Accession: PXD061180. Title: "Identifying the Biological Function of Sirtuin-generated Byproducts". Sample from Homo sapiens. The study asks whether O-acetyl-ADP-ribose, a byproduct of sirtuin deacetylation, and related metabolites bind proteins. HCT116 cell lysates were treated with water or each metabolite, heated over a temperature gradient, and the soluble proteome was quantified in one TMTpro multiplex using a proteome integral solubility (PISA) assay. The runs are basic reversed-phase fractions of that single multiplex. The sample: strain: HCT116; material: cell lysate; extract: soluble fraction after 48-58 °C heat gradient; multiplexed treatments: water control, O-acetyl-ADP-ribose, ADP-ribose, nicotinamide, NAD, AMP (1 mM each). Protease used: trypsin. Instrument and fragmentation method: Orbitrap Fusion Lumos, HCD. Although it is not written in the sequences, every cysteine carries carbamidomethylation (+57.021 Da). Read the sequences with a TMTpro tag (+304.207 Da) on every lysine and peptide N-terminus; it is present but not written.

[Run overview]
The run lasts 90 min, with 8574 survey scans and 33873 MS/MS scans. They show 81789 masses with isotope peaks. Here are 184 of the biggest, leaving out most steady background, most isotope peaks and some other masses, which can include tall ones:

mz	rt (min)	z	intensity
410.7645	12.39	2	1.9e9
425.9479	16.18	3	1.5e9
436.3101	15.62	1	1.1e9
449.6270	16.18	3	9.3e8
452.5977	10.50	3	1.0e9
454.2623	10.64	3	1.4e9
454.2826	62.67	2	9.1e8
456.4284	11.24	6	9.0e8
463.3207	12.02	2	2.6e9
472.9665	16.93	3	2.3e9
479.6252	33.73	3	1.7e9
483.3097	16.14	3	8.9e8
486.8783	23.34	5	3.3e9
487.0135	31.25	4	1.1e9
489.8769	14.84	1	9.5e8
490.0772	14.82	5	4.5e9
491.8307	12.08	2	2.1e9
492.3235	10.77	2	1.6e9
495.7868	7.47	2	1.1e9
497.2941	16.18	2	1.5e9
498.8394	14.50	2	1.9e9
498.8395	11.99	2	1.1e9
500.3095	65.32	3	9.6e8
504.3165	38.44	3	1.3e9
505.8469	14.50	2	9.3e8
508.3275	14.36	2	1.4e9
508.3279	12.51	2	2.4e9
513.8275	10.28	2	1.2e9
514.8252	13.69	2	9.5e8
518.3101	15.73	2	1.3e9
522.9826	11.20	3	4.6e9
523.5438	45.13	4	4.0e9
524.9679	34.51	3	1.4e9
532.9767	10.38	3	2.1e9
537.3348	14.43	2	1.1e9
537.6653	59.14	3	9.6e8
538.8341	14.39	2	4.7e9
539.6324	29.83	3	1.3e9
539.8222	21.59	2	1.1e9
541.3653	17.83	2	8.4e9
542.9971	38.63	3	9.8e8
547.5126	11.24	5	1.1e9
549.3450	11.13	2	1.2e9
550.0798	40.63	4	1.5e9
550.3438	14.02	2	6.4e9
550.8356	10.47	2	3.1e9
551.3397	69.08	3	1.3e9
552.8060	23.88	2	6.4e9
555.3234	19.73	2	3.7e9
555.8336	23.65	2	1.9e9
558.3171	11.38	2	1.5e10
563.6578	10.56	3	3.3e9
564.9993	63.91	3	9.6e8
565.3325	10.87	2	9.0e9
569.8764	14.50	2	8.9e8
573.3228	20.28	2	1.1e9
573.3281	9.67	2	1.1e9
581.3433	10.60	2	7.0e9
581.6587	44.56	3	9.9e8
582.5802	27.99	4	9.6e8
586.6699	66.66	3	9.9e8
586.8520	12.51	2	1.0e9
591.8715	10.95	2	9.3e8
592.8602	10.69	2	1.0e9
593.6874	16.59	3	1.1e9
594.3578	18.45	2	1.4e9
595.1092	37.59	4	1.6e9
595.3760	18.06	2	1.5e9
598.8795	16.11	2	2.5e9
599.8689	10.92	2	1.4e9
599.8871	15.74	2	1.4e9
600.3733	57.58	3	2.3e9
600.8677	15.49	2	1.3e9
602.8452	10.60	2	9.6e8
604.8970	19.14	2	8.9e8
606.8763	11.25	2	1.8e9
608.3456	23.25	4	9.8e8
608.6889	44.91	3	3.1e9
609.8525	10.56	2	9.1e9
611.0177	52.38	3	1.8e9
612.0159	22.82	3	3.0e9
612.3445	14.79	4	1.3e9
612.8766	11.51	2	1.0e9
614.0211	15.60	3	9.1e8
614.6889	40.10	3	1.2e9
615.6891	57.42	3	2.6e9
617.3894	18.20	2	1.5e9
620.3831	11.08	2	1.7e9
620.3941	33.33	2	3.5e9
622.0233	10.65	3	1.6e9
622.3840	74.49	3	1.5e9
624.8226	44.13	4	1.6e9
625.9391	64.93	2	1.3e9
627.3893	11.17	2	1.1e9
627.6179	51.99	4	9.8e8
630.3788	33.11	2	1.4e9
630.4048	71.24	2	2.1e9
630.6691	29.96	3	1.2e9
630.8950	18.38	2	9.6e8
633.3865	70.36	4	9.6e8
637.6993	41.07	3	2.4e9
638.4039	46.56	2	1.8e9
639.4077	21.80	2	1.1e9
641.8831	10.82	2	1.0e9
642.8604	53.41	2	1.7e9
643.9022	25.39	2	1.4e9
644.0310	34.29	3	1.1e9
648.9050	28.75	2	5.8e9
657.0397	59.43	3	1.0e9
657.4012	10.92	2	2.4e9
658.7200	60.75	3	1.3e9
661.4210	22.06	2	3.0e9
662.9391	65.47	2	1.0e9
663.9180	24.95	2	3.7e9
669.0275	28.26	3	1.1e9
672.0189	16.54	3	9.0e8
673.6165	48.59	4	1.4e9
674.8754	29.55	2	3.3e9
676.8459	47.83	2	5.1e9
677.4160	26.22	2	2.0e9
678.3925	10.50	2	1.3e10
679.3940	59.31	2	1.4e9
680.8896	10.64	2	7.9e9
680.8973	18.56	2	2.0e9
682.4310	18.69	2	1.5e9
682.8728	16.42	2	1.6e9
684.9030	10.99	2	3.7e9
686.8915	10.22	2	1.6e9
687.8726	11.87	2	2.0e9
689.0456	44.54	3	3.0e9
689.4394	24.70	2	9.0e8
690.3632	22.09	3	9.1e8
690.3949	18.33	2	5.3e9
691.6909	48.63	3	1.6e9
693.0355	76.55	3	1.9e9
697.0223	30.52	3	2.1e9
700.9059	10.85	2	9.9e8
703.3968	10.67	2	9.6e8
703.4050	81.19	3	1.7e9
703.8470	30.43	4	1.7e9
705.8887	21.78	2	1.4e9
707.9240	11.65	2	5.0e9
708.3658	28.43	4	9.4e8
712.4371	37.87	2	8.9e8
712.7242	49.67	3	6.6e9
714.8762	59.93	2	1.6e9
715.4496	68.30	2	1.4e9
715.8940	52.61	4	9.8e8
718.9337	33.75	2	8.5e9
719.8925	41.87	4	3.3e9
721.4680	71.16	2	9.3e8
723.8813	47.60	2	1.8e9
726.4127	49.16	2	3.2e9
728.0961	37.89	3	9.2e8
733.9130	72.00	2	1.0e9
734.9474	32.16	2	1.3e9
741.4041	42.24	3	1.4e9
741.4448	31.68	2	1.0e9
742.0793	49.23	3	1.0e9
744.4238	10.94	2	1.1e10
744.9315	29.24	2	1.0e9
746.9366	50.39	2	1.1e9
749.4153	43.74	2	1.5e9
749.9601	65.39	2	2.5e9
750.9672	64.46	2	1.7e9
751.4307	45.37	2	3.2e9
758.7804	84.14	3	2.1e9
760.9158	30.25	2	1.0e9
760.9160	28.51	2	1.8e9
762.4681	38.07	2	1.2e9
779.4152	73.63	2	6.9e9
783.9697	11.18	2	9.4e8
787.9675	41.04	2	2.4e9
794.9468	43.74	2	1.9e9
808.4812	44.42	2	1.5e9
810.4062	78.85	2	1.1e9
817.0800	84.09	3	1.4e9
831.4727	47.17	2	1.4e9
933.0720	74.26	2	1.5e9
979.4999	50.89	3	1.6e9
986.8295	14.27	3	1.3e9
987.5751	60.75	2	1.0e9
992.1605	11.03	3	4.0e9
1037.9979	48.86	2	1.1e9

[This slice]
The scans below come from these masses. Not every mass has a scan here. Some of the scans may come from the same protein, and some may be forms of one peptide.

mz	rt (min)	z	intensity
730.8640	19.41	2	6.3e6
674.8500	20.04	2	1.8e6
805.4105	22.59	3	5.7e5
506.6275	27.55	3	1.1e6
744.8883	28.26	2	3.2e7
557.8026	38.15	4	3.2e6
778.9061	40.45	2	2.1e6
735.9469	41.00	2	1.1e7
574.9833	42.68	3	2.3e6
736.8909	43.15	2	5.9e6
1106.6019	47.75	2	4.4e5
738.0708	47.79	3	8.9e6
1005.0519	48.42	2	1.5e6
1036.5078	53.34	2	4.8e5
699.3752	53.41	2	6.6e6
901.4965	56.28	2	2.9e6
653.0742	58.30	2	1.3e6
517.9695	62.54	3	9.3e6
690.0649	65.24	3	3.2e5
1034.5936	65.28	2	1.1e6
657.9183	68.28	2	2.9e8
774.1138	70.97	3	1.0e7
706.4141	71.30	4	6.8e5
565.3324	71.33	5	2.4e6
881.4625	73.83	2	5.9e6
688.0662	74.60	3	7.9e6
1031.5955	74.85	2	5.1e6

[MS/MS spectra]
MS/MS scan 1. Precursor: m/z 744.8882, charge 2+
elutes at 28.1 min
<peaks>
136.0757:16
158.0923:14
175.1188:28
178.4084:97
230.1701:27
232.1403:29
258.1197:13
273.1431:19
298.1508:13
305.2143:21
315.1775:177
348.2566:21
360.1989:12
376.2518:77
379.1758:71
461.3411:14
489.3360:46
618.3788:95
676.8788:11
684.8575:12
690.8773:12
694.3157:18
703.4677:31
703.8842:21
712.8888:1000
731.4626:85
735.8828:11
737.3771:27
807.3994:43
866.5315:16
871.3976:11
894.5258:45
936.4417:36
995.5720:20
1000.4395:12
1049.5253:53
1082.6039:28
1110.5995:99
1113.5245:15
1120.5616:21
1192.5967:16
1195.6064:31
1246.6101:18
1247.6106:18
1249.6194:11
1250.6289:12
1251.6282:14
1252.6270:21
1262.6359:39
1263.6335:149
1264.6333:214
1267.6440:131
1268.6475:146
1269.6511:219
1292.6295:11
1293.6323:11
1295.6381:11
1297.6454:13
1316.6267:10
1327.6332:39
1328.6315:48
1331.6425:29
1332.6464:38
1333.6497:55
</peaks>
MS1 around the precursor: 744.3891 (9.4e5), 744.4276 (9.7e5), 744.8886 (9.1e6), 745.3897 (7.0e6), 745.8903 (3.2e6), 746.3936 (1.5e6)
Proposed peptides:
1. AIEIYTDM[Oxidation]GR (99%)
From: Alpha-soluble NSF attachment protein (NAPA, P54920)
What each peak is: 175.1188: y1, 232.1403: y2, 379.1758: y3, 871.3976: y7, 1000.4395: y8, 1113.5245: y9, 376.2518: b1, 489.3360: b2, 618.3788: b3, 731.4626: b4, 894.5258: b5, 995.5720: b6, 1110.5995: b7, 158.0923: y1-NH3, 315.1775: y3-CH4SO, 694.3157: y6-CH4SO, 807.3994: y7-CH4SO, 936.4417: y8-CH4SO, 1049.5253: y9-CH4SO, 348.2566: a1, 461.3411: a2, 703.4677: a4, 866.5315: a5, 1082.6039: a7, 712.8888: precursor-CH4SO++, 735.8828: precursor-H2O++, 136.0757: imm Y, 305.2143: cleaved tag

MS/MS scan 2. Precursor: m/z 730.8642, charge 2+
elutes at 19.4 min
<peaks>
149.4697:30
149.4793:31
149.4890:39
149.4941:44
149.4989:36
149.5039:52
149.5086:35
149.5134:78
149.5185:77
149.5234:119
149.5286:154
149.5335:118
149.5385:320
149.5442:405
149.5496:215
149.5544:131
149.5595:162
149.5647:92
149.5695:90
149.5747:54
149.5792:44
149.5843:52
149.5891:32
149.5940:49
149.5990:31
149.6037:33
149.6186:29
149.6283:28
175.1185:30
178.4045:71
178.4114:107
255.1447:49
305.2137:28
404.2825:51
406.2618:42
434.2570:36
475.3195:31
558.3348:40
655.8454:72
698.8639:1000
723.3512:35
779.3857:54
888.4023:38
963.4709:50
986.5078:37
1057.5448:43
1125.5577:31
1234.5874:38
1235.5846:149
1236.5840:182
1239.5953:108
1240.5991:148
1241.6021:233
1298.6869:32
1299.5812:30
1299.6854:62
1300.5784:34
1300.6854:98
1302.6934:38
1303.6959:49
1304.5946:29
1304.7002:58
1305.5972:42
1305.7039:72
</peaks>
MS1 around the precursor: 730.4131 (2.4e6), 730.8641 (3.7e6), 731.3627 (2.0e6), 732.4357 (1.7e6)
Proposed peptides:
1. EM[Oxidation]TTCVFPR (90%)
From: Poly(A)-specific ribonuclease PARN (PARN, O95453)
What each peak is: 175.1185: y1, 779.3857: y6, 434.2570: b1, 255.1447: y2-NH3, 963.4709: y8-CH4SO, 1125.5577: b7-CH4SO, 406.2618: a1, 698.8639: precursor-CH4SO++, 305.2137: cleaved tag

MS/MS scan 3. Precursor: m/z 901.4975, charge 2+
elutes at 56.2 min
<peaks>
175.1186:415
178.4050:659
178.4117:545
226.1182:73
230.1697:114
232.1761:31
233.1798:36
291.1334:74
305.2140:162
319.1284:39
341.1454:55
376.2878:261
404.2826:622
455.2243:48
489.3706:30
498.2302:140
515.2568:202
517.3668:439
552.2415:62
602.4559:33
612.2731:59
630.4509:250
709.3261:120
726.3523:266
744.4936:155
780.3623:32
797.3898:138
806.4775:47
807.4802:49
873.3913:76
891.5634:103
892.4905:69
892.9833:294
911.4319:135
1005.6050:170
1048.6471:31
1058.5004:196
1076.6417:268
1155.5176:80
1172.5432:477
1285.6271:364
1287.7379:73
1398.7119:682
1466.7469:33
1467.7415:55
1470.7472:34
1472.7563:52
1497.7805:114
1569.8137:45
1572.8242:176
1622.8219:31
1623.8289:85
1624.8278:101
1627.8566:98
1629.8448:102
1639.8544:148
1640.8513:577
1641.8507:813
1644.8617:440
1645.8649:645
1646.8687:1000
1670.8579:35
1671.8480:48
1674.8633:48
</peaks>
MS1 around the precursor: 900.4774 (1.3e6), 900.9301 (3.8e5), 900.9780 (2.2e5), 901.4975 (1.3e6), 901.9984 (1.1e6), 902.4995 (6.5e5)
Proposed peptides:
1. VLINFNAPNPQDR (99%)
From: IQ motif and SEC7 domain-containing protein 1 (IQSEC1, Q6DN90)
What each peak is: 175.1186: y1, 515.2568: y4, 726.3523: y6, 797.3898: y7, 911.4319: y8, 1058.5004: y9, 1172.5432: y10, 1285.6271: y11, 1398.7119: y12, 404.2826: b1, 517.3668: b2, 630.4509: b3, 744.4936: b4, 891.5634: b5, 1005.6050: b6, 1076.6417: b7, 1287.7379: b9, 498.2302: y4-NH3, 612.2731: y5-NH3, 709.3261: y6-NH3, 780.3623: y7-NH3, 1155.5176: y10-NH3, 376.2878: a1, 489.3706: a2, 602.4559: a3, 1048.6471: a7, 892.4905: precursor-H2O++, 892.9833: precursor-NH3++, 226.1182: int(PQ), 341.1454: int(PQD), 552.2415: int(PNPQD), 305.2140: cleaved tag

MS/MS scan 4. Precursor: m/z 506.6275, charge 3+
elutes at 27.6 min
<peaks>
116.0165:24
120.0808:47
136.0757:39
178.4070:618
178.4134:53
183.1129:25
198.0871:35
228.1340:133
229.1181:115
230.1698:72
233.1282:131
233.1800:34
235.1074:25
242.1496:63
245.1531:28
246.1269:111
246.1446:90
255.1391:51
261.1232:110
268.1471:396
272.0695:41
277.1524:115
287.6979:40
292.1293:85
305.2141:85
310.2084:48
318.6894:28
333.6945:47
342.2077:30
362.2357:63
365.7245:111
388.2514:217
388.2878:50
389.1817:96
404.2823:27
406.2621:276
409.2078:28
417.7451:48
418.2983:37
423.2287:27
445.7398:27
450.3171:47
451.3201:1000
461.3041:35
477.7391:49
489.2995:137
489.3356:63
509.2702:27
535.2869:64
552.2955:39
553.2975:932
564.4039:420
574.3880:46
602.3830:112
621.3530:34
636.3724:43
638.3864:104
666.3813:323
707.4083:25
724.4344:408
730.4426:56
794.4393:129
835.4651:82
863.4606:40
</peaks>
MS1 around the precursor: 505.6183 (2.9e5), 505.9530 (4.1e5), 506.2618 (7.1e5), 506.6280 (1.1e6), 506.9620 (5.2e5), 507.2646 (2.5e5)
Proposed peptides:
1. TM[Oxidation]LQCLK (99%)
From: Golgi apparatus protein 1 (GLG1, Q92896)
What each peak is: 451.3201: y1, 564.4039: y2, 724.4344: y3, 406.2621: b1, 553.2975: b2, 666.3813: b3, 794.4393: b4, 707.4083: y3-NH3, 835.4651: y4-NH3, 489.2995: b2-CH4SO, 535.2869: b2-H2O, 602.3830: b3-CH4SO, 730.4426: b4-CH4SO, 638.3864: a3, 242.1496: int(LQ), 305.2141: cleaved tag

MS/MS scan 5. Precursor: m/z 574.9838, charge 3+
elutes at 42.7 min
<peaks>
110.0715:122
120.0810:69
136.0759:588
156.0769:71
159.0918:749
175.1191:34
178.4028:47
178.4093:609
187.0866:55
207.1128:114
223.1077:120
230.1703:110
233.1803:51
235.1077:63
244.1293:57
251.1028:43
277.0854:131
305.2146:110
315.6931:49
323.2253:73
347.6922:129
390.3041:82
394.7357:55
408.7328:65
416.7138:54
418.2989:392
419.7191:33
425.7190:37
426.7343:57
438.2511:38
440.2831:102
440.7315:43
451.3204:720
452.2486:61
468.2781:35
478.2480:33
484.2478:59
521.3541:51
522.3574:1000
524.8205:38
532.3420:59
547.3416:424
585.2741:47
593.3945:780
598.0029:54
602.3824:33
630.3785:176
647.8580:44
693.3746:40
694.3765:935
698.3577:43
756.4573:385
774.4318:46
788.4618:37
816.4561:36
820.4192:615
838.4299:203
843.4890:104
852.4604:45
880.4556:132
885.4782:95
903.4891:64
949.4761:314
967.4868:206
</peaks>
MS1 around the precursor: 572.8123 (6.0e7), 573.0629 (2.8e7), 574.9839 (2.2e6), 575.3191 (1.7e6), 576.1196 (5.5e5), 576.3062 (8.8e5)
Proposed peptides:
1. IEM[Oxidation]WSYAAK (99%)
From: Golgi apparatus protein 1 (GLG1, Q92896)
What each peak is: 451.3204: y1, 522.3574: y2, 593.3945: y3, 756.4573: y4, 843.4890: y5, 418.2989: b1, 547.3416: b2, 694.3765: b3, 880.4556: b4, 967.4868: b5, 630.3785: b3-CH4SO, 816.4561: b4-CH4SO, 903.4891: b5-CH4SO, 949.4761: b5-H2O, 390.3041: a1, 852.4604: a4, 207.1128: int(YA-CO), 223.1077: int(SY-CO), 235.1077: int(YA), 251.1028: int(SY), 277.0854: int(EM[Oxidation]), 136.0759: imm Y, 159.0918: imm W, 305.2146: cleaved tag

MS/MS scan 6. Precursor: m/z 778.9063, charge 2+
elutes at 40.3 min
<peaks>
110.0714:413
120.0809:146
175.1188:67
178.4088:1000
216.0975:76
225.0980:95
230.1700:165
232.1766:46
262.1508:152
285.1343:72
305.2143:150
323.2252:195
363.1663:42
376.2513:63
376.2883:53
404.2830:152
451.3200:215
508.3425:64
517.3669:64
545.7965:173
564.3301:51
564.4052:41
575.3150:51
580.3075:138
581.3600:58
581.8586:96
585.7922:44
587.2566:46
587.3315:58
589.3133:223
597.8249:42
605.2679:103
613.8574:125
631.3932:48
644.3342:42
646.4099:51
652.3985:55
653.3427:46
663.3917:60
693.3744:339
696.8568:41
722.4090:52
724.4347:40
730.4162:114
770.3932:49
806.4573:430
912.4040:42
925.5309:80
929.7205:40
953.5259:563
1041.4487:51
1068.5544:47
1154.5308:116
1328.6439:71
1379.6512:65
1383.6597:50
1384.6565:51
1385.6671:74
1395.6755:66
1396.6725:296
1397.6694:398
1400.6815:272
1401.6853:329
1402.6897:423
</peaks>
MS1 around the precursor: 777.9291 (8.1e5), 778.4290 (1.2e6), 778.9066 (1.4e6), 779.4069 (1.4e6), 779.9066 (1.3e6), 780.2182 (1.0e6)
Proposed peptides:
1. VIECFNVESR (90%)
From: Rho guanine nucleotide exchange factor 10 (ARHGEF10, O15013)
What each peak is: 175.1188: y1, 262.1508: y2, 404.2830: b1, 517.3669: b2, 646.4099: b3, 376.2883: a1, 770.3932: precursor-NH3++, 120.0809: imm F, 305.2143: cleaved tag

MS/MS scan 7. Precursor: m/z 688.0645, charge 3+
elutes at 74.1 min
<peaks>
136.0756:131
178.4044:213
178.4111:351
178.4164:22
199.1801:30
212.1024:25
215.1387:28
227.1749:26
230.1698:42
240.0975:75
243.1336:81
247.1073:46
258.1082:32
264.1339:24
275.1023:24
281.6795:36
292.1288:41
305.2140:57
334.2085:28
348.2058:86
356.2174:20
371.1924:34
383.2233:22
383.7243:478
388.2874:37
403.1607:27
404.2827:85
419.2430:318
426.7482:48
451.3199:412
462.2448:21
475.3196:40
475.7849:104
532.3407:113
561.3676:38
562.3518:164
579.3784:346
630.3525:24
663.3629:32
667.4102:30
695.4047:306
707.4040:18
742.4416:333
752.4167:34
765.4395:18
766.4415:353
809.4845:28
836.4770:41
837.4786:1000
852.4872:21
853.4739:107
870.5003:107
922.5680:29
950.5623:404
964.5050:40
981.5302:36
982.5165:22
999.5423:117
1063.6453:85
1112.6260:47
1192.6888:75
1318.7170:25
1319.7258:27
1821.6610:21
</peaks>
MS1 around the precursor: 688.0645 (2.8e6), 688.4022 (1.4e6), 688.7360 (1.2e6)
Proposed peptides:
1. VAGYAALLEQYQK (99%)
From: Alpha-soluble NSF attachment protein (NAPA, P54920)
What each peak is: 451.3199: y1, 579.3784: y2, 742.4416: y3, 870.5003: y4, 999.5423: y5, 1112.6260: y6, 404.2827: b1, 475.3196: b2, 532.3407: b3, 695.4047: b4, 766.4415: b5, 837.4786: b6, 950.5623: b7, 1063.6453: b8, 1192.6888: b9, 561.3676: y2-H2O, 562.3518: y2-NH3, 281.6795: y2-NH3++, 852.4872: y4-H2O, 853.4739: y4-NH3, 981.5302: y5-H2O, 982.5165: y5-NH3, 667.4102: a4, 809.4845: a6, 922.5680: a7, 199.1801: int(LL-CO), 215.1387: int(LE-CO), 227.1749: int(LL), 240.0975: int(EQ-H2O), 243.1336: int(LE), 258.1082: int(EQ), 264.1339: int(QY-CO), 292.1288: int(QY), 356.2174: int(LLE), 371.1924: int(LEQ), 136.0756: imm Y, 305.2140: cleaved tag

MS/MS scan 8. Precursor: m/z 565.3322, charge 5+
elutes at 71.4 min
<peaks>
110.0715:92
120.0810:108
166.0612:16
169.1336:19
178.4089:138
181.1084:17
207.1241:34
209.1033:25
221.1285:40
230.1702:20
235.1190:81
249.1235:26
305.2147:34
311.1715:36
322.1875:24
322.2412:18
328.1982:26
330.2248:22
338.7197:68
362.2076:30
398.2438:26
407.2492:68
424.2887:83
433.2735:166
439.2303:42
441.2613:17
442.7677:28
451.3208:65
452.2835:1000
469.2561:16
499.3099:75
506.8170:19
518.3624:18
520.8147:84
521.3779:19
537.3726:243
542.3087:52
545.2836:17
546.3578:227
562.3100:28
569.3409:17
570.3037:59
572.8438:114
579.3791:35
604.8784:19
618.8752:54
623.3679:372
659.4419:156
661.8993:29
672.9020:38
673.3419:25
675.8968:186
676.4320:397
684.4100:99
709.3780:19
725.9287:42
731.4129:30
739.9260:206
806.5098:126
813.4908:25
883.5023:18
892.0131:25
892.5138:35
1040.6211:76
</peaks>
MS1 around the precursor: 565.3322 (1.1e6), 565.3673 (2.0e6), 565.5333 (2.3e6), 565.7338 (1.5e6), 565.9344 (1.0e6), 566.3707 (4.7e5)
Proposed peptides:
1. QLLFPHPVNQVTFLAHPQK (99%)
From: Elongator complex protein 1 (ELP1, O95163)
What each peak is: 451.3208: y1, 579.3791: y2, 676.4320: y3, 338.7197: y3++, 813.4908: y4, 407.2492: y4++, 442.7677: y5++, 499.3099: y6++, 572.8438: y7++, 623.3679: y8++, 672.9020: y9++, 892.0131: y13++, 433.2735: b1, 546.3578: b2, 659.4419: b3, 806.5098: b4, 1040.6211: b6, 520.8147: b6++, 569.3409: b7++, 618.8752: b8++, 675.8968: b9++, 739.9260: b10++, 883.5023: y13-NH3++, 731.4129: b10-NH3++, 518.3624: a2, 181.1084: int(AH-CO), 207.1241: int(PH-CO), 209.1033: int(AH), 221.1285: int(TF-CO), 235.1190: int(PH), 249.1235: int(TF), 311.1715: int(PVN), 322.1875: int(LAH), 362.2076: int(TFL), 439.2303: int(PVNQ), 469.2561: int(FLAH), 545.2836: int(PHPVN), 673.3419: int(PHPVNQ), 110.0715: imm H, 120.0810: imm F, 305.2147: cleaved tag, 892.5138: y13++ isotope

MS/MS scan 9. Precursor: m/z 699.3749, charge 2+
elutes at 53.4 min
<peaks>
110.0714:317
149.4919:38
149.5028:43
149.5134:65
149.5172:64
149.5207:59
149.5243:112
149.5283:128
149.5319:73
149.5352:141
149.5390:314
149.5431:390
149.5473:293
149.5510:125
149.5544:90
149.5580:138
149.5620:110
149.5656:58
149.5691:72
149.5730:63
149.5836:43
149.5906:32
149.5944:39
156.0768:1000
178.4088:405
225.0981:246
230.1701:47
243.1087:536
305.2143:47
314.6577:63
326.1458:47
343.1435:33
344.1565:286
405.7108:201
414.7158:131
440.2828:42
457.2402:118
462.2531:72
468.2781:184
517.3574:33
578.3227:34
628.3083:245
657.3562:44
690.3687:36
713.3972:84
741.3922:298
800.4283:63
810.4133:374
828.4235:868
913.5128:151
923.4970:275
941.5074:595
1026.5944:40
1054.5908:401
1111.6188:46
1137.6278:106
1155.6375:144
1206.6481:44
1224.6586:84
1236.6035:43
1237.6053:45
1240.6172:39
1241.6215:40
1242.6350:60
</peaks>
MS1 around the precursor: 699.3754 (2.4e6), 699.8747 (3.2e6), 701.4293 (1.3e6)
Proposed peptides:
1. YCLSILTSH (99%)
From: Elongator complex protein 1 (ELP1, O95163)
What each peak is: 156.0768: y1, 243.1087: y2, 344.1565: y3, 457.2402: y4, 657.3562: y6, 468.2781: b1, 628.3083: b2, 741.3922: b3, 828.4235: b4, 941.5074: b5, 1054.5908: b6, 1155.6375: b7, 225.0981: y2-H2O, 326.1458: y3-H2O, 810.4133: b4-H2O, 923.4970: b5-H2O, 1137.6278: b7-H2O, 1224.6586: b8-H2O, 440.2828: a1, 713.3972: a3, 800.4283: a4, 913.5128: a5, 1026.5944: a6, 690.3687: precursor-H2O++, 110.0714: imm H, 305.2143: cleaved tag

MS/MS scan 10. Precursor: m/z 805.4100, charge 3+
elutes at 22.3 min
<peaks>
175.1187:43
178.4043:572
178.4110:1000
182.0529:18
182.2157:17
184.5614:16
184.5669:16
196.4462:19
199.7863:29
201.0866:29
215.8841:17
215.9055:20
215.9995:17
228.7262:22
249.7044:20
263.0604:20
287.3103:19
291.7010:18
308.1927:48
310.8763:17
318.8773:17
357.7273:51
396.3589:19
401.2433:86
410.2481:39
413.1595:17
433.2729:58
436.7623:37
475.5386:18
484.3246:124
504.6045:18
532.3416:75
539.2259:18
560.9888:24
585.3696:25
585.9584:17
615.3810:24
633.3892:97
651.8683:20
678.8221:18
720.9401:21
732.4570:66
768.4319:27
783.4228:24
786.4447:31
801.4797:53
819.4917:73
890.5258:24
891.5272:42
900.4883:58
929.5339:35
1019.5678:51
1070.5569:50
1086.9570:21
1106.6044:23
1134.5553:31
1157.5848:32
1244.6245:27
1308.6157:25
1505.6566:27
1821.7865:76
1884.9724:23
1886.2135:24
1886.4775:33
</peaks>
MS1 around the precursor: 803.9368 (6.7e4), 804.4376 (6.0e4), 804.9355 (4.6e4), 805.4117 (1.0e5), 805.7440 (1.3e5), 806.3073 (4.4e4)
Proposed peptides:
1. QVTVSAESSSSM[Oxidation]NSNTPLVR (99%)
From: Fibroblast growth factor receptor 2 (FGFR2, P21802)
What each peak is: 175.1187: y1, 484.3246: y4, 585.3696: y5, 786.4447: y7, 900.4883: y8, 1134.5553: y10, 1308.6157: y12, 433.2729: b1, 532.3416: b2, 633.3892: b3, 732.4570: b4, 819.4917: b5, 890.5258: b6, 1019.5678: b7, 1106.6044: b8, 768.4319: y7-H2O, 1070.5569: y10-CH4SO, 1157.5848: y11-CH4SO, 1244.6245: y12-CH4SO, 615.3810: b3-H2O, 801.4797: b5-H2O

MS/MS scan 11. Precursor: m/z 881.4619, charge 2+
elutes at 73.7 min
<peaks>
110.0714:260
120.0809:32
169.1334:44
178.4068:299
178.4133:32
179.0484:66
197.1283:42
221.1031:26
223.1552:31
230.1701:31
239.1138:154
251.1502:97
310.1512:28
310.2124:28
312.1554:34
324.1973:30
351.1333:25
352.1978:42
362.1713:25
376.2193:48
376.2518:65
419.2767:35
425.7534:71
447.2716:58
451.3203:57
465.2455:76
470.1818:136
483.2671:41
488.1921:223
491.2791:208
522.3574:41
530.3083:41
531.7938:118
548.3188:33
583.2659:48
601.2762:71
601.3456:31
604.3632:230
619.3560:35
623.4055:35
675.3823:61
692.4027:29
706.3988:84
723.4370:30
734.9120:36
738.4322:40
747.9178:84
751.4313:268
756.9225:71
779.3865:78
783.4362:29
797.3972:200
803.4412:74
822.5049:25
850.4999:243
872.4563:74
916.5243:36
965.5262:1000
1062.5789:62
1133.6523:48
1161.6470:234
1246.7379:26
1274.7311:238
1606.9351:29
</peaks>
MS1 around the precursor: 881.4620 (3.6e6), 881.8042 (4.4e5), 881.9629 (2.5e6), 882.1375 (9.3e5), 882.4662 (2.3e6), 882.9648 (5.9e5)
Proposed peptides:
1. ADIFVDPVLHTAC (99%)
From: Golgi apparatus protein 1 (GLG1, Q92896)
What each peak is: 179.0484: y1, 351.1333: y3, 488.1921: y4, 601.2762: y5, 797.3972: y7, 376.2518: b1, 491.2791: b2, 604.3632: b3, 751.4313: b4, 850.4999: b5, 965.5262: b6, 1062.5789: b7, 1161.6470: b8, 1274.7311: b9, 706.3988: b10++, 756.9225: b11++, 470.1818: y4-H2O, 583.2659: y5-H2O, 779.3865: y7-H2O, 747.9178: b11-H2O++, 783.4362: b12-H2O++, 723.4370: a4, 822.5049: a5, 1133.6523: a8, 1246.7379: a9, 872.4563: precursor-H2O++, 169.1334: int(PV-CO), 197.1283: int(PV), 221.1031: int(HT-H2O), 223.1552: int(LH-CO), 239.1138: int(HT), 251.1502: int(LH), 310.1512: int(HTA), 310.2124: int(PVL), 312.1554: int(VDP), 352.1978: int(LHT), 362.1713: int(FVD), 447.2716: int(PVLH), 548.3188: int(PVLHT), 619.3560: int(PVLHTA), 110.0714: imm H, 120.0809: imm F

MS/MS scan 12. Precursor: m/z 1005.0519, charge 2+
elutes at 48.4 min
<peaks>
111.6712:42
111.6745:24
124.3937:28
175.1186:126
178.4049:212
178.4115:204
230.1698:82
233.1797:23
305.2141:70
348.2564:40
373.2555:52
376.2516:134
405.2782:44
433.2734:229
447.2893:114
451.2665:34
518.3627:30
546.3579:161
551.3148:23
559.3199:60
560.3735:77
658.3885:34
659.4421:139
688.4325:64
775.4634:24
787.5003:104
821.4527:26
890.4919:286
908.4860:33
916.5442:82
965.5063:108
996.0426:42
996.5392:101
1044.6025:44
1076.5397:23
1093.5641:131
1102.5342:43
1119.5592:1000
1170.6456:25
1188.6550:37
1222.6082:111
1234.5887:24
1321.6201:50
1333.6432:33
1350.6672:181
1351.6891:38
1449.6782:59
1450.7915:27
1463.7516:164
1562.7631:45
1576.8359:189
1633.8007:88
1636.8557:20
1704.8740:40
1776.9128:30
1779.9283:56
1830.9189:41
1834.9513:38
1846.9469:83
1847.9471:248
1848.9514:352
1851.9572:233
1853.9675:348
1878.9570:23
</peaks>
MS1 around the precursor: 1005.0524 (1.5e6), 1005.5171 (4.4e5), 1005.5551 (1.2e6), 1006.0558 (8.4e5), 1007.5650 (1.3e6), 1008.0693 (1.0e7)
Proposed peptides:
1. QLLQEQGSYVGEVVR (99%)
From: 26S proteasome regulatory subunit 8 (PSMC5, P62195)
What each peak is: 175.1186: y1, 373.2555: y3, 559.3199: y5, 658.3885: y6, 821.4527: y7, 908.4860: y8, 965.5063: y9, 1093.5641: y10, 1222.6082: y11, 1350.6672: y12, 1463.7516: y13, 1576.8359: y14, 433.2734: b1, 546.3579: b2, 659.4421: b3, 787.5003: b4, 916.5442: b5, 1044.6025: b6, 1188.6550: b8, 1450.7915: b10, 1636.8557: b12, 1076.5397: y10-NH3, 1333.6432: y12-NH3, 1170.6456: b8-H2O, 405.2782: a1, 518.3627: a2, 996.0426: precursor-H2O++, 996.5392: precursor-NH3++, 305.2141: cleaved tag

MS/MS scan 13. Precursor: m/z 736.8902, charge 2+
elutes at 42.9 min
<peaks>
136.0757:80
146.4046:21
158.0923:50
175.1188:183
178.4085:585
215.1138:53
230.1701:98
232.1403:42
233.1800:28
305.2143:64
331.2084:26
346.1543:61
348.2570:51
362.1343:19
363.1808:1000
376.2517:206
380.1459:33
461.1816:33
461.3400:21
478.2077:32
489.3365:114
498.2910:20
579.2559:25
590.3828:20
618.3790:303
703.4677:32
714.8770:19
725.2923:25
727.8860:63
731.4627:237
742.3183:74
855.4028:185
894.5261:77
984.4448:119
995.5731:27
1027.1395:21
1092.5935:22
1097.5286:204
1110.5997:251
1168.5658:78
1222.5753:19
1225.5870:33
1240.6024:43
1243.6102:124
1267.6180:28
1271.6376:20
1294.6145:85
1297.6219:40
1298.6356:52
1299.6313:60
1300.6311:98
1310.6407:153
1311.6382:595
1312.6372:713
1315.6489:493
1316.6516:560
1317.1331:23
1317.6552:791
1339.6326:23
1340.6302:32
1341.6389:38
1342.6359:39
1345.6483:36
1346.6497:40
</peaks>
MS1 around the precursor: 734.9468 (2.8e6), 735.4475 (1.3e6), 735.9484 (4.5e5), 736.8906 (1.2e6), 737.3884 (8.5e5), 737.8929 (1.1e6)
Compared with scan 1, this peptide measures about 16.00 Da lighter. Shared peaks include scan 1's b2, b3, b4, b5, b6, b7, y1 and y2. Moved by the same mass: scan 1's y3 to 363.1808, y7 to 855.4028, y8 to 984.4448, y9 to 1097.5286.
Proposed peptides:
1. AIEIYTDMGR (99%)
From: Alpha-soluble NSF attachment protein (NAPA, P54920)
What each peak is: 175.1188: y1, 232.1403: y2, 363.1808: y3, 478.2077: y4, 579.2559: y5, 742.3183: y6, 855.4028: y7, 984.4448: y8, 1097.5286: y9, 376.2517: b1, 489.3365: b2, 618.3790: b3, 731.4627: b4, 894.5261: b5, 995.5731: b6, 1110.5997: b7, 158.0923: y1-NH3, 215.1138: y2-NH3, 346.1543: y3-NH3, 461.1816: y4-NH3, 725.2923: y6-NH3, 1092.5935: b7-H2O, 348.2570: a1, 461.3400: a2, 590.3828: a3, 703.4677: a4, 727.8860: precursor-H2O++, 362.1343: int(YTD-H2O), 380.1459: int(YTD), 136.0757: imm Y, 305.2143: cleaved tag

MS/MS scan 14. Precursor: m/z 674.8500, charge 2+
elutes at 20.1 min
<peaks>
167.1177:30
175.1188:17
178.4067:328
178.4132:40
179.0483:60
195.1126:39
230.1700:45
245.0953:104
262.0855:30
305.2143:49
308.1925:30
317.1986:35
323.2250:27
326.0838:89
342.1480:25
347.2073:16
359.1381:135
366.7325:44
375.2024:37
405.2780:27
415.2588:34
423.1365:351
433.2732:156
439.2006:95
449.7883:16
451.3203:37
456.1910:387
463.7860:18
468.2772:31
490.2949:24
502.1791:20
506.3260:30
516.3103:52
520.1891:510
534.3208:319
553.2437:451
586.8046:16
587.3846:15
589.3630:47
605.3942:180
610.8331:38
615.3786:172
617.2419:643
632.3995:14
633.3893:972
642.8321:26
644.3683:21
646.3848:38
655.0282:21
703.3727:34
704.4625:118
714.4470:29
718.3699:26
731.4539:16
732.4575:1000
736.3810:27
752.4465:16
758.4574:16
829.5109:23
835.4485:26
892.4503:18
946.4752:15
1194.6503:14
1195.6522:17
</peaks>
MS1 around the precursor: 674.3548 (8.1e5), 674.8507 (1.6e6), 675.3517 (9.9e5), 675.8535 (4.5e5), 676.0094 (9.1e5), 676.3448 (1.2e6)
Proposed peptides:
1. QTVVPPPM[Oxidation]C (99%)
From: Elongator complex protein 1 (ELP1, O95163)
What each peak is: 179.0483: y1, 326.0838: y2, 423.1365: y3, 520.1891: y4, 617.2419: y5, 433.2732: b1, 534.3208: b2, 633.3893: b3, 732.4575: b4, 829.5109: b5, 262.0855: y2-CH4SO, 359.1381: y3-CH4SO, 456.1910: y4-CH4SO, 502.1791: y4-H2O, 553.2437: y5-CH4SO, 516.3103: b2-H2O, 615.3786: b3-H2O, 714.4470: b4-H2O, 405.2780: a1, 506.3260: a2, 605.3942: a3, 704.4625: a4, 167.1177: int(PP-CO), 195.1126: int(PP), 245.0953: int(PM[Oxidation]), 342.1480: int(PPM[Oxidation]), 439.2006: int(PPPM[Oxidation]), 305.2143: cleaved tag

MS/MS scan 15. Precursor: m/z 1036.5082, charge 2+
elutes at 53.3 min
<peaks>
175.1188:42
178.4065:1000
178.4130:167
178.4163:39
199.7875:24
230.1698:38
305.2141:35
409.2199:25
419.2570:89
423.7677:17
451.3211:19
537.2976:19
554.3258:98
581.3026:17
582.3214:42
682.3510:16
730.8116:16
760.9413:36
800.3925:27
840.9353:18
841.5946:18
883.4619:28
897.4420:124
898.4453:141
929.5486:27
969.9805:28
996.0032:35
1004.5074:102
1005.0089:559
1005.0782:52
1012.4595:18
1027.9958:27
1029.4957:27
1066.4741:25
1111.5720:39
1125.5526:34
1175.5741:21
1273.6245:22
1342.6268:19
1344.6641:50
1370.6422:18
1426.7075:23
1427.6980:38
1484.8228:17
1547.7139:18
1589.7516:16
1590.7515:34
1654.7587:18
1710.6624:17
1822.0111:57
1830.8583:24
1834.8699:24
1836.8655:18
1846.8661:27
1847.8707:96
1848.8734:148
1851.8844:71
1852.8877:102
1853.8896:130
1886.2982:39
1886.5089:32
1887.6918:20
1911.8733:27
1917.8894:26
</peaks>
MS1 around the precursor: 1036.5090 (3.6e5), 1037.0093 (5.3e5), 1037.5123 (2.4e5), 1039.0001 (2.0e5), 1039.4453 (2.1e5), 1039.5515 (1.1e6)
Proposed peptides:
1. NYM[Oxidation]AFLDSQTATFSR (90%)
From: Elongator complex protein 1 (ELP1, O95163)
What each peak is: 175.1188: y1, 409.2199: y3, 581.3026: y5, 682.3510: y6, 897.4420: y8, 1012.4595: y9, 1125.5526: y10, 419.2570: b1, 582.3214: b2, 800.3925: b4, 1175.5741: b7, 1589.7516: y14-CH4SO, 883.4619: b5-CH4SO, 1111.5720: b7-CH4SO, 554.3258: a2, 1004.5074: precursor-CH4SO++, 1027.9958: precursor-NH3++, 305.2141: cleaved tag, 898.4453: y8 isotope

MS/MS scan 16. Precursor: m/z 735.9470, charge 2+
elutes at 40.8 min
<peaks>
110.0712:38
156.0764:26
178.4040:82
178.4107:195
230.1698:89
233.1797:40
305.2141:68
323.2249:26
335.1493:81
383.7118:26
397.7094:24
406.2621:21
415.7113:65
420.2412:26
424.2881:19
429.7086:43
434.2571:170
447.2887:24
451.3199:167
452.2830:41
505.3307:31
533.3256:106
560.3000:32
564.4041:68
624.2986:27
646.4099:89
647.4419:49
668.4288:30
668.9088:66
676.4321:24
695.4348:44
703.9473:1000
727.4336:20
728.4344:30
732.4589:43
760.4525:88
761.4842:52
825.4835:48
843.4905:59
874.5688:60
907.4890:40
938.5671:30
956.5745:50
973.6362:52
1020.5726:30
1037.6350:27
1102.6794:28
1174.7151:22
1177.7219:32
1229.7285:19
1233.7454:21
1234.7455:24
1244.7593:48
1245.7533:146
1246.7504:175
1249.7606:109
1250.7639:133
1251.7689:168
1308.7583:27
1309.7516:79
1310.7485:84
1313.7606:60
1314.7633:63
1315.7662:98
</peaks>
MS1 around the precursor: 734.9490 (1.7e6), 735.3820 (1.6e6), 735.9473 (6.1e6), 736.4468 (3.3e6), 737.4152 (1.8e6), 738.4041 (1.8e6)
Proposed peptides:
1. EVLNM[Oxidation]LK (99%)
From: Golgi apparatus protein 1 (GLG1, Q92896)
What each peak is: 451.3199: y1, 564.4041: y2, 825.4835: y4, 938.5671: y5, 1037.6350: y6, 434.2571: b1, 533.3256: b2, 646.4099: b3, 760.4525: b4, 907.4890: b5, 1020.5726: b6, 647.4419: y3-CH4SO, 761.4842: y4-CH4SO, 874.5688: y5-CH4SO, 973.6362: y6-CH4SO, 843.4905: b5-CH4SO, 956.5745: b6-CH4SO, 406.2621: a1, 505.3307: a2, 732.4589: a4, 703.9473: precursor-CH4SO++, 727.4336: precursor-NH3++, 305.2141: cleaved tag

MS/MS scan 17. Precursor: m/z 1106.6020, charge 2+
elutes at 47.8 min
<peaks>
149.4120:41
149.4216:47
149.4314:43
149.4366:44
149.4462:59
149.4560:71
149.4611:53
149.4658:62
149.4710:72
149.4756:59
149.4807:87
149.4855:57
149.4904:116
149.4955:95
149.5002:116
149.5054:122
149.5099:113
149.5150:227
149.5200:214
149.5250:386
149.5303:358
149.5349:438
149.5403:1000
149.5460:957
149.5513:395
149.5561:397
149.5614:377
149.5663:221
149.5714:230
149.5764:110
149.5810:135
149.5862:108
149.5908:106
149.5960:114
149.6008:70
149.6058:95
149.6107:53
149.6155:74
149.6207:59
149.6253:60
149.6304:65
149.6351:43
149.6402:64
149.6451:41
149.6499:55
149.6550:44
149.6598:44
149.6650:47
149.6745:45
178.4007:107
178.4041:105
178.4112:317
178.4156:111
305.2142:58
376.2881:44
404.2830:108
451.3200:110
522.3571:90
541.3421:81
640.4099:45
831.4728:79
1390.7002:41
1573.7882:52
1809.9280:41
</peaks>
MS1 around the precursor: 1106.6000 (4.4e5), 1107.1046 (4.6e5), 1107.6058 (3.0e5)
Proposed peptides:
1. VHVTQEDFEMAVAK (90%)
From: 26S proteasome regulatory subunit 8 (PSMC5, P62195)
What each peak is: 451.3200: y1, 522.3571: y2, 404.2830: b1, 541.3421: b2, 640.4099: b3, 376.2881: a1, 305.2142: cleaved tag

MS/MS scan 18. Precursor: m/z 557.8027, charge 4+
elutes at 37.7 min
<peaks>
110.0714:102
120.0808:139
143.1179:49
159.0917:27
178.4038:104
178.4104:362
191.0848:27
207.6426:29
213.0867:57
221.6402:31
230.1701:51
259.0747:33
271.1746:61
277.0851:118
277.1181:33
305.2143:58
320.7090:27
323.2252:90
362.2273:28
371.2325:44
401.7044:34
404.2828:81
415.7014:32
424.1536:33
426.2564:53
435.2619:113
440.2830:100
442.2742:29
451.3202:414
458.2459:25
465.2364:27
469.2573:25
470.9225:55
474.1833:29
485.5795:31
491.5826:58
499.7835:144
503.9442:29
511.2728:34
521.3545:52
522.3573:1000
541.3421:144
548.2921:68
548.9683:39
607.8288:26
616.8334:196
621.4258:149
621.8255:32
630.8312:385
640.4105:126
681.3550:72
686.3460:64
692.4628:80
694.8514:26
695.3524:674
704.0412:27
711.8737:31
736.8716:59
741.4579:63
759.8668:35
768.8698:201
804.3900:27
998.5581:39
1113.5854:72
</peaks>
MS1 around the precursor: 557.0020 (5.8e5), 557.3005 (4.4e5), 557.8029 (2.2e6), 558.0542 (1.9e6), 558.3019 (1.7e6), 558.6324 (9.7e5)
Against scan 17, this peptide measures about 15.99 Da heavier. Shared peaks include scan 17's b1, b2, b3, y1 and y2.
Proposed peptides:
1. VHVTQEDFEM[Oxidation]AVAK (99%)
From: 26S proteasome regulatory subunit 8 (PSMC5, P62195)
What each peak is: 451.3202: y1, 522.3573: y2, 621.4258: y3, 692.4628: y4, 404.2828: b1, 541.3421: b2, 271.1746: b2++, 640.4105: b3, 320.7090: b3++, 741.4579: b4, 371.2325: b4++, 435.2619: b5++, 998.5581: b6, 499.7835: b6++, 1113.5854: b7, 630.8312: b8++, 695.3524: b9++, 768.8698: b10++, 804.3900: b11++, 362.2273: b4-H2O++, 426.2564: b5-H2O++, 548.2921: b7-H2O++, 621.8255: b8-H2O++, 686.3460: b9-H2O++, 759.8668: b10-H2O++, 259.0747: int(EM[Oxidation]-H2O), 277.0851: int(EM[Oxidation]), 277.1181: int(FE), 424.1536: int(FEM[Oxidation]), 474.1833: int(TQED), 110.0714: imm H, 120.0808: imm F, 305.2143: cleaved tag

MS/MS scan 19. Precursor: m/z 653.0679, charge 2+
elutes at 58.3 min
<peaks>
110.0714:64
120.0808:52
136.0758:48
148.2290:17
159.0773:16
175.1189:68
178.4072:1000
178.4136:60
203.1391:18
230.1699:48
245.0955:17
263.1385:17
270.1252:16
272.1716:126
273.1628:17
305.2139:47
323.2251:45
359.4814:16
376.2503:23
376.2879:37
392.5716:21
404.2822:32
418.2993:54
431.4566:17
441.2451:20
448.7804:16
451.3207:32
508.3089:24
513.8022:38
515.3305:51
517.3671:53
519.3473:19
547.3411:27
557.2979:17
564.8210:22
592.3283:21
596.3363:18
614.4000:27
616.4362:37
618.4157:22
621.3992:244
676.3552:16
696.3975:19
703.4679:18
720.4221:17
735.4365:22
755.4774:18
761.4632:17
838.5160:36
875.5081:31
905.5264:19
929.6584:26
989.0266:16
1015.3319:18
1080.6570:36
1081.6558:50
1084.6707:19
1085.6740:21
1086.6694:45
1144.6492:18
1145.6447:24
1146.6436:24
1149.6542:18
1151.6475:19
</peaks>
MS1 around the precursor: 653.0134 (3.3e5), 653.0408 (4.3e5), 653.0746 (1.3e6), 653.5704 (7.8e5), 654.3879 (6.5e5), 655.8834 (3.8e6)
Proposed peptides: unassigned

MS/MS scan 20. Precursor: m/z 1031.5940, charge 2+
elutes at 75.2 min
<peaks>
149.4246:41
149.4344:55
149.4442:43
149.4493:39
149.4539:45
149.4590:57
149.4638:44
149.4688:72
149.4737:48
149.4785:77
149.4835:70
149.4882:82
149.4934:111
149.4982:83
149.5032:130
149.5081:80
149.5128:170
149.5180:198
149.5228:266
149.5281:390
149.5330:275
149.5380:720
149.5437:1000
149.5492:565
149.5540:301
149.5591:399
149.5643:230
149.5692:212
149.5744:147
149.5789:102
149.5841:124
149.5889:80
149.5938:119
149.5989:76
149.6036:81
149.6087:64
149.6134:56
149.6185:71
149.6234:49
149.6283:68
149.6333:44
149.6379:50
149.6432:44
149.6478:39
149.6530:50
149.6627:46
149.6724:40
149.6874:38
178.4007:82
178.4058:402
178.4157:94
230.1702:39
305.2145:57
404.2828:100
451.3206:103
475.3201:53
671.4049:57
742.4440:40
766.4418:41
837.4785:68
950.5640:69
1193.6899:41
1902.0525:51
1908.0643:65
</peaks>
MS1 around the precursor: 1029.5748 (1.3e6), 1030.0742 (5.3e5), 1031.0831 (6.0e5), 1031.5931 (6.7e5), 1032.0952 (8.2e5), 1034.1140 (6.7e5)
The same neutral mass as scan 7, in a different charge state. Recurring here: scan 7's b1, b2, b5, b6, b7, y1 and y3.
Proposed peptides:
1. VAGYAALLEQYQK (90%)
From: Alpha-soluble NSF attachment protein (NAPA, P54920)
What each peak is: 451.3206: y1, 742.4440: y3, 404.2828: b1, 475.3201: b2, 766.4418: b5, 837.4785: b6, 950.5640: b7, 305.2145: cleaved tag

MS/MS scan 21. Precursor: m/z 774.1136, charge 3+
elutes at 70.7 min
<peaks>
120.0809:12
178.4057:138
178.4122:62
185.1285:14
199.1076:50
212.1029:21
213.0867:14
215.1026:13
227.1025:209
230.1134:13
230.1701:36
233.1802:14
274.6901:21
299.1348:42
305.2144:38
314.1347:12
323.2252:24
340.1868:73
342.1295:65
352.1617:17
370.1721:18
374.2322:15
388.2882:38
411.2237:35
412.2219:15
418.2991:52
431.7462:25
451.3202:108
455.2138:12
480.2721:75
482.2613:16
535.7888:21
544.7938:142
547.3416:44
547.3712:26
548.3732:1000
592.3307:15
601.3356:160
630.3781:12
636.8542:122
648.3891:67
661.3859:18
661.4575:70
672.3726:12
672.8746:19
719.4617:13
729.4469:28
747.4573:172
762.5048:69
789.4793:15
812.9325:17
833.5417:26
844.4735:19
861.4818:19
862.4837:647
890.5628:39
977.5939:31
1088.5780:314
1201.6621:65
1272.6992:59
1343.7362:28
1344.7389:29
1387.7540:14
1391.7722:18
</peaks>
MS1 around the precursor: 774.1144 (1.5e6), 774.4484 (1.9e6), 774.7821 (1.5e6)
Proposed peptides:
1. LETVDPELAASGATLPK (99%)
From: Ubiquitin carboxyl-terminal hydrolase 7 (USP7, Q93009)
What each peak is: 451.3202: y1, 548.3732: y2, 274.6901: y2++, 661.4575: y3, 762.5048: y4, 833.5417: y5, 890.5628: y6, 977.5939: y7, 418.2991: b1, 547.3416: b2, 648.3891: b3, 747.4573: b4, 862.4837: b5, 1088.5780: b7, 1201.6621: b8, 1272.6992: b9, 1343.7362: b10, 630.3781: b3-H2O, 729.4469: b4-H2O, 844.4735: b5-H2O, 719.4617: a4, 185.1285: int(LA), 199.1076: int(PE-CO), 212.1029: int(AAS-H2O), 213.0867: int(DP), 215.1026: int(VD), 227.1025: int(PE), 230.1134: int(AAS), 340.1868: int(PEL), 342.1295: int(DPE), 411.2237: int(PELA), 455.2138: int(DPEL), 482.2613: int(PELAA), 305.2144: cleaved tag, 1344.7389: b10 isotope

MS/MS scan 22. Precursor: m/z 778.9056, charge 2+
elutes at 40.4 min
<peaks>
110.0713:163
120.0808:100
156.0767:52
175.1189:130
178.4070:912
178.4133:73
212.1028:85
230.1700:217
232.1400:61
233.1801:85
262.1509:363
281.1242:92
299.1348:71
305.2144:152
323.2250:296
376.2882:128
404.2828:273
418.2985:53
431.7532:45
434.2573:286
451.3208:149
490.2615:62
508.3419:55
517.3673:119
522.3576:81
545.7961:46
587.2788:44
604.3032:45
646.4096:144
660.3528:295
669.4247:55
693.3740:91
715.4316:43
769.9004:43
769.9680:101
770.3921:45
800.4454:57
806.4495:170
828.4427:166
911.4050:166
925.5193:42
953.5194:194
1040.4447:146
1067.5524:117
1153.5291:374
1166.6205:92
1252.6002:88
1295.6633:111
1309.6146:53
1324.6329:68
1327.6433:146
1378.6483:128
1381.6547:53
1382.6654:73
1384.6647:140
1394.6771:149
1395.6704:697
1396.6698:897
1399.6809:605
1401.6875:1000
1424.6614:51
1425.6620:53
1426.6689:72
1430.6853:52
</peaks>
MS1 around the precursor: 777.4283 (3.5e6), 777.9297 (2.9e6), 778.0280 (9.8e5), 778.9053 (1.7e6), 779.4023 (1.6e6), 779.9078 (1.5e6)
The same precursor as scan 6 and at about the same time. Shared peaks include that scan's b1, b2, b3, y1 and y2.
Proposed peptides:
1. VIECFNVESR (99%)
From: Rho guanine nucleotide exchange factor 10 (ARHGEF10, O15013)
What each peak is: 175.1189: y1, 262.1509: y2, 490.2615: y4, 604.3032: y5, 911.4050: y7, 1040.4447: y8, 1153.5291: y9, 404.2828: b1, 517.3673: b2, 646.4096: b3, 1067.5524: b6, 1166.6205: b7, 1295.6633: b8, 587.2788: y5-NH3, 376.2882: a1, 769.9004: precursor-H2O++, 770.3921: precursor-NH3++, 120.0808: imm F, 305.2144: cleaved tag

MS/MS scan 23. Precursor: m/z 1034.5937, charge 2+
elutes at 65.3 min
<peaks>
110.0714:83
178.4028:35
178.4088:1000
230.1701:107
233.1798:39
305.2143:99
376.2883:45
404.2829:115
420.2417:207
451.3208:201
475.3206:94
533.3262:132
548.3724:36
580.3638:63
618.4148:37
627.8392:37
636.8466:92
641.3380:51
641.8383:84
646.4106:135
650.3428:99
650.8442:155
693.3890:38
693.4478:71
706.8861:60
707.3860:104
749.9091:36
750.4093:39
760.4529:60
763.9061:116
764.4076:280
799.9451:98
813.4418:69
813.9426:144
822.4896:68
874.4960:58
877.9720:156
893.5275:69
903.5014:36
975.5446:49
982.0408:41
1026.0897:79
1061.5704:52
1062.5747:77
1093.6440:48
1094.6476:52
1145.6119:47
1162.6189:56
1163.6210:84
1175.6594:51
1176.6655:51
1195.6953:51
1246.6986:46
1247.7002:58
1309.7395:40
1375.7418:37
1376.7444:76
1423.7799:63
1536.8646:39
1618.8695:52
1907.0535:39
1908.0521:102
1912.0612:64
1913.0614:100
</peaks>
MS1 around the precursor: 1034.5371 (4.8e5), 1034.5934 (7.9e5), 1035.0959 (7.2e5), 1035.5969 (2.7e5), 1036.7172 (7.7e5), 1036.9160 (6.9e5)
Proposed peptides:
1. DIINNTSLAELEK (99%)
From: Poly(A)-specific ribonuclease PARN (PARN, O95453)
What each peak is: 451.3208: y1, 580.3638: y2, 693.4478: y3, 822.4896: y4, 893.5275: y5, 1093.6440: y7, 420.2417: b1, 533.3262: b2, 646.4106: b3, 760.4529: b4, 874.4960: b5, 975.5446: b6, 1062.5747: b7, 1175.6594: b8, 1246.6986: b9, 1375.7418: b10, 618.4148: a3, 1026.0897: precursor-NH3++, 305.2143: cleaved tag, 1094.6476: y7 isotope, 1176.6655: b8 isotope, 1247.7002: b9 isotope

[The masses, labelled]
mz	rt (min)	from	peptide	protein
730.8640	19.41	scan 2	EM[Oxidation]TTCVFPR	PARN
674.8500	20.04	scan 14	QTVVPPPM[Oxidation]C	ELP1
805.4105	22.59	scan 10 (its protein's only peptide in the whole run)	QVTVSAESSSSM[Oxidation]NSNTPLVR	FGFR2 (rests on one peptide)
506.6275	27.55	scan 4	TM[Oxidation]LQCLK	GLG1
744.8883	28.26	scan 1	AIEIYTDM[Oxidation]GR	NAPA
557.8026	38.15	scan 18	VHVTQEDFEM[Oxidation]AVAK	PSMC5
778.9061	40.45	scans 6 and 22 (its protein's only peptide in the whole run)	VIECFNVESR	ARHGEF10 (rests on one peptide)
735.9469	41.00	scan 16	EVLNM[Oxidation]LK	GLG1
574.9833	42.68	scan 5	IEM[Oxidation]WSYAAK	GLG1
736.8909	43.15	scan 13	AIEIYTDMGR	NAPA
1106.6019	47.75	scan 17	VHVTQEDFEMAVAK	PSMC5
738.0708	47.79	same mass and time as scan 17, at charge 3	VHVTQEDFEMAVAK	PSMC5
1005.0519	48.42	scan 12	QLLQEQGSYVGEVVR	PSMC5
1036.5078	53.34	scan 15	NYM[Oxidation]AFLDSQTATFSR	ELP1
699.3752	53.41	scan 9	YCLSILTSH	ELP1
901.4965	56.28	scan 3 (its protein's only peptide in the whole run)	VLINFNAPNPQDR	IQSEC1 (rests on one peptide)
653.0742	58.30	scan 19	no label	-
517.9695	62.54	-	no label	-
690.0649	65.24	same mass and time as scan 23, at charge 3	DIINNTSLAELEK	PARN
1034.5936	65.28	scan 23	DIINNTSLAELEK	PARN
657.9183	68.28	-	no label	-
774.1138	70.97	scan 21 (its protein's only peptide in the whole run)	LETVDPELAASGATLPK	USP7 (rests on one peptide)
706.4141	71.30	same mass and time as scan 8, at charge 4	QLLFPHPVNQVTFLAHPQK	ELP1
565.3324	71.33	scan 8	QLLFPHPVNQVTFLAHPQK	ELP1
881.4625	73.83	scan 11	ADIFVDPVLHTAC	GLG1
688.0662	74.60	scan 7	VAGYAALLEQYQK	NAPA
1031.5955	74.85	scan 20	VAGYAALLEQYQK	NAPA

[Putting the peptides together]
- Scans 1, 7, 13 and 20: 2 peptides of Alpha-soluble NSF attachment protein (NAPA, P54920). These scans cover residues 107-116 and 168-180 of its 295 residues.
- Scans 2 and 23: 2 peptides of Poly(A)-specific ribonuclease PARN (PARN, O95453). These scans cover residues 313-321 and 336-348 of its 639 residues.
- Scans 4, 5, 11 and 16: 4 peptides of Golgi apparatus protein 1 (GLG1, Q92896). These scans cover residues 899-905, 1049-1055, 1059-1071 and 1116-1124 of its 1179 residues.
- Scans 8, 9, 14 and 15: 4 peptides of Elongator complex protein 1 (ELP1, O95163). These scans cover residues 406-414, 417-435, 835-843 and 1119-1133 of its 1332 residues.
- Scans 12, 17 and 18: 2 peptides of 26S proteasome regulatory subunit 8 (PSMC5, P62195). These scans cover residues 64-78 and 376-389 of its 406 residues.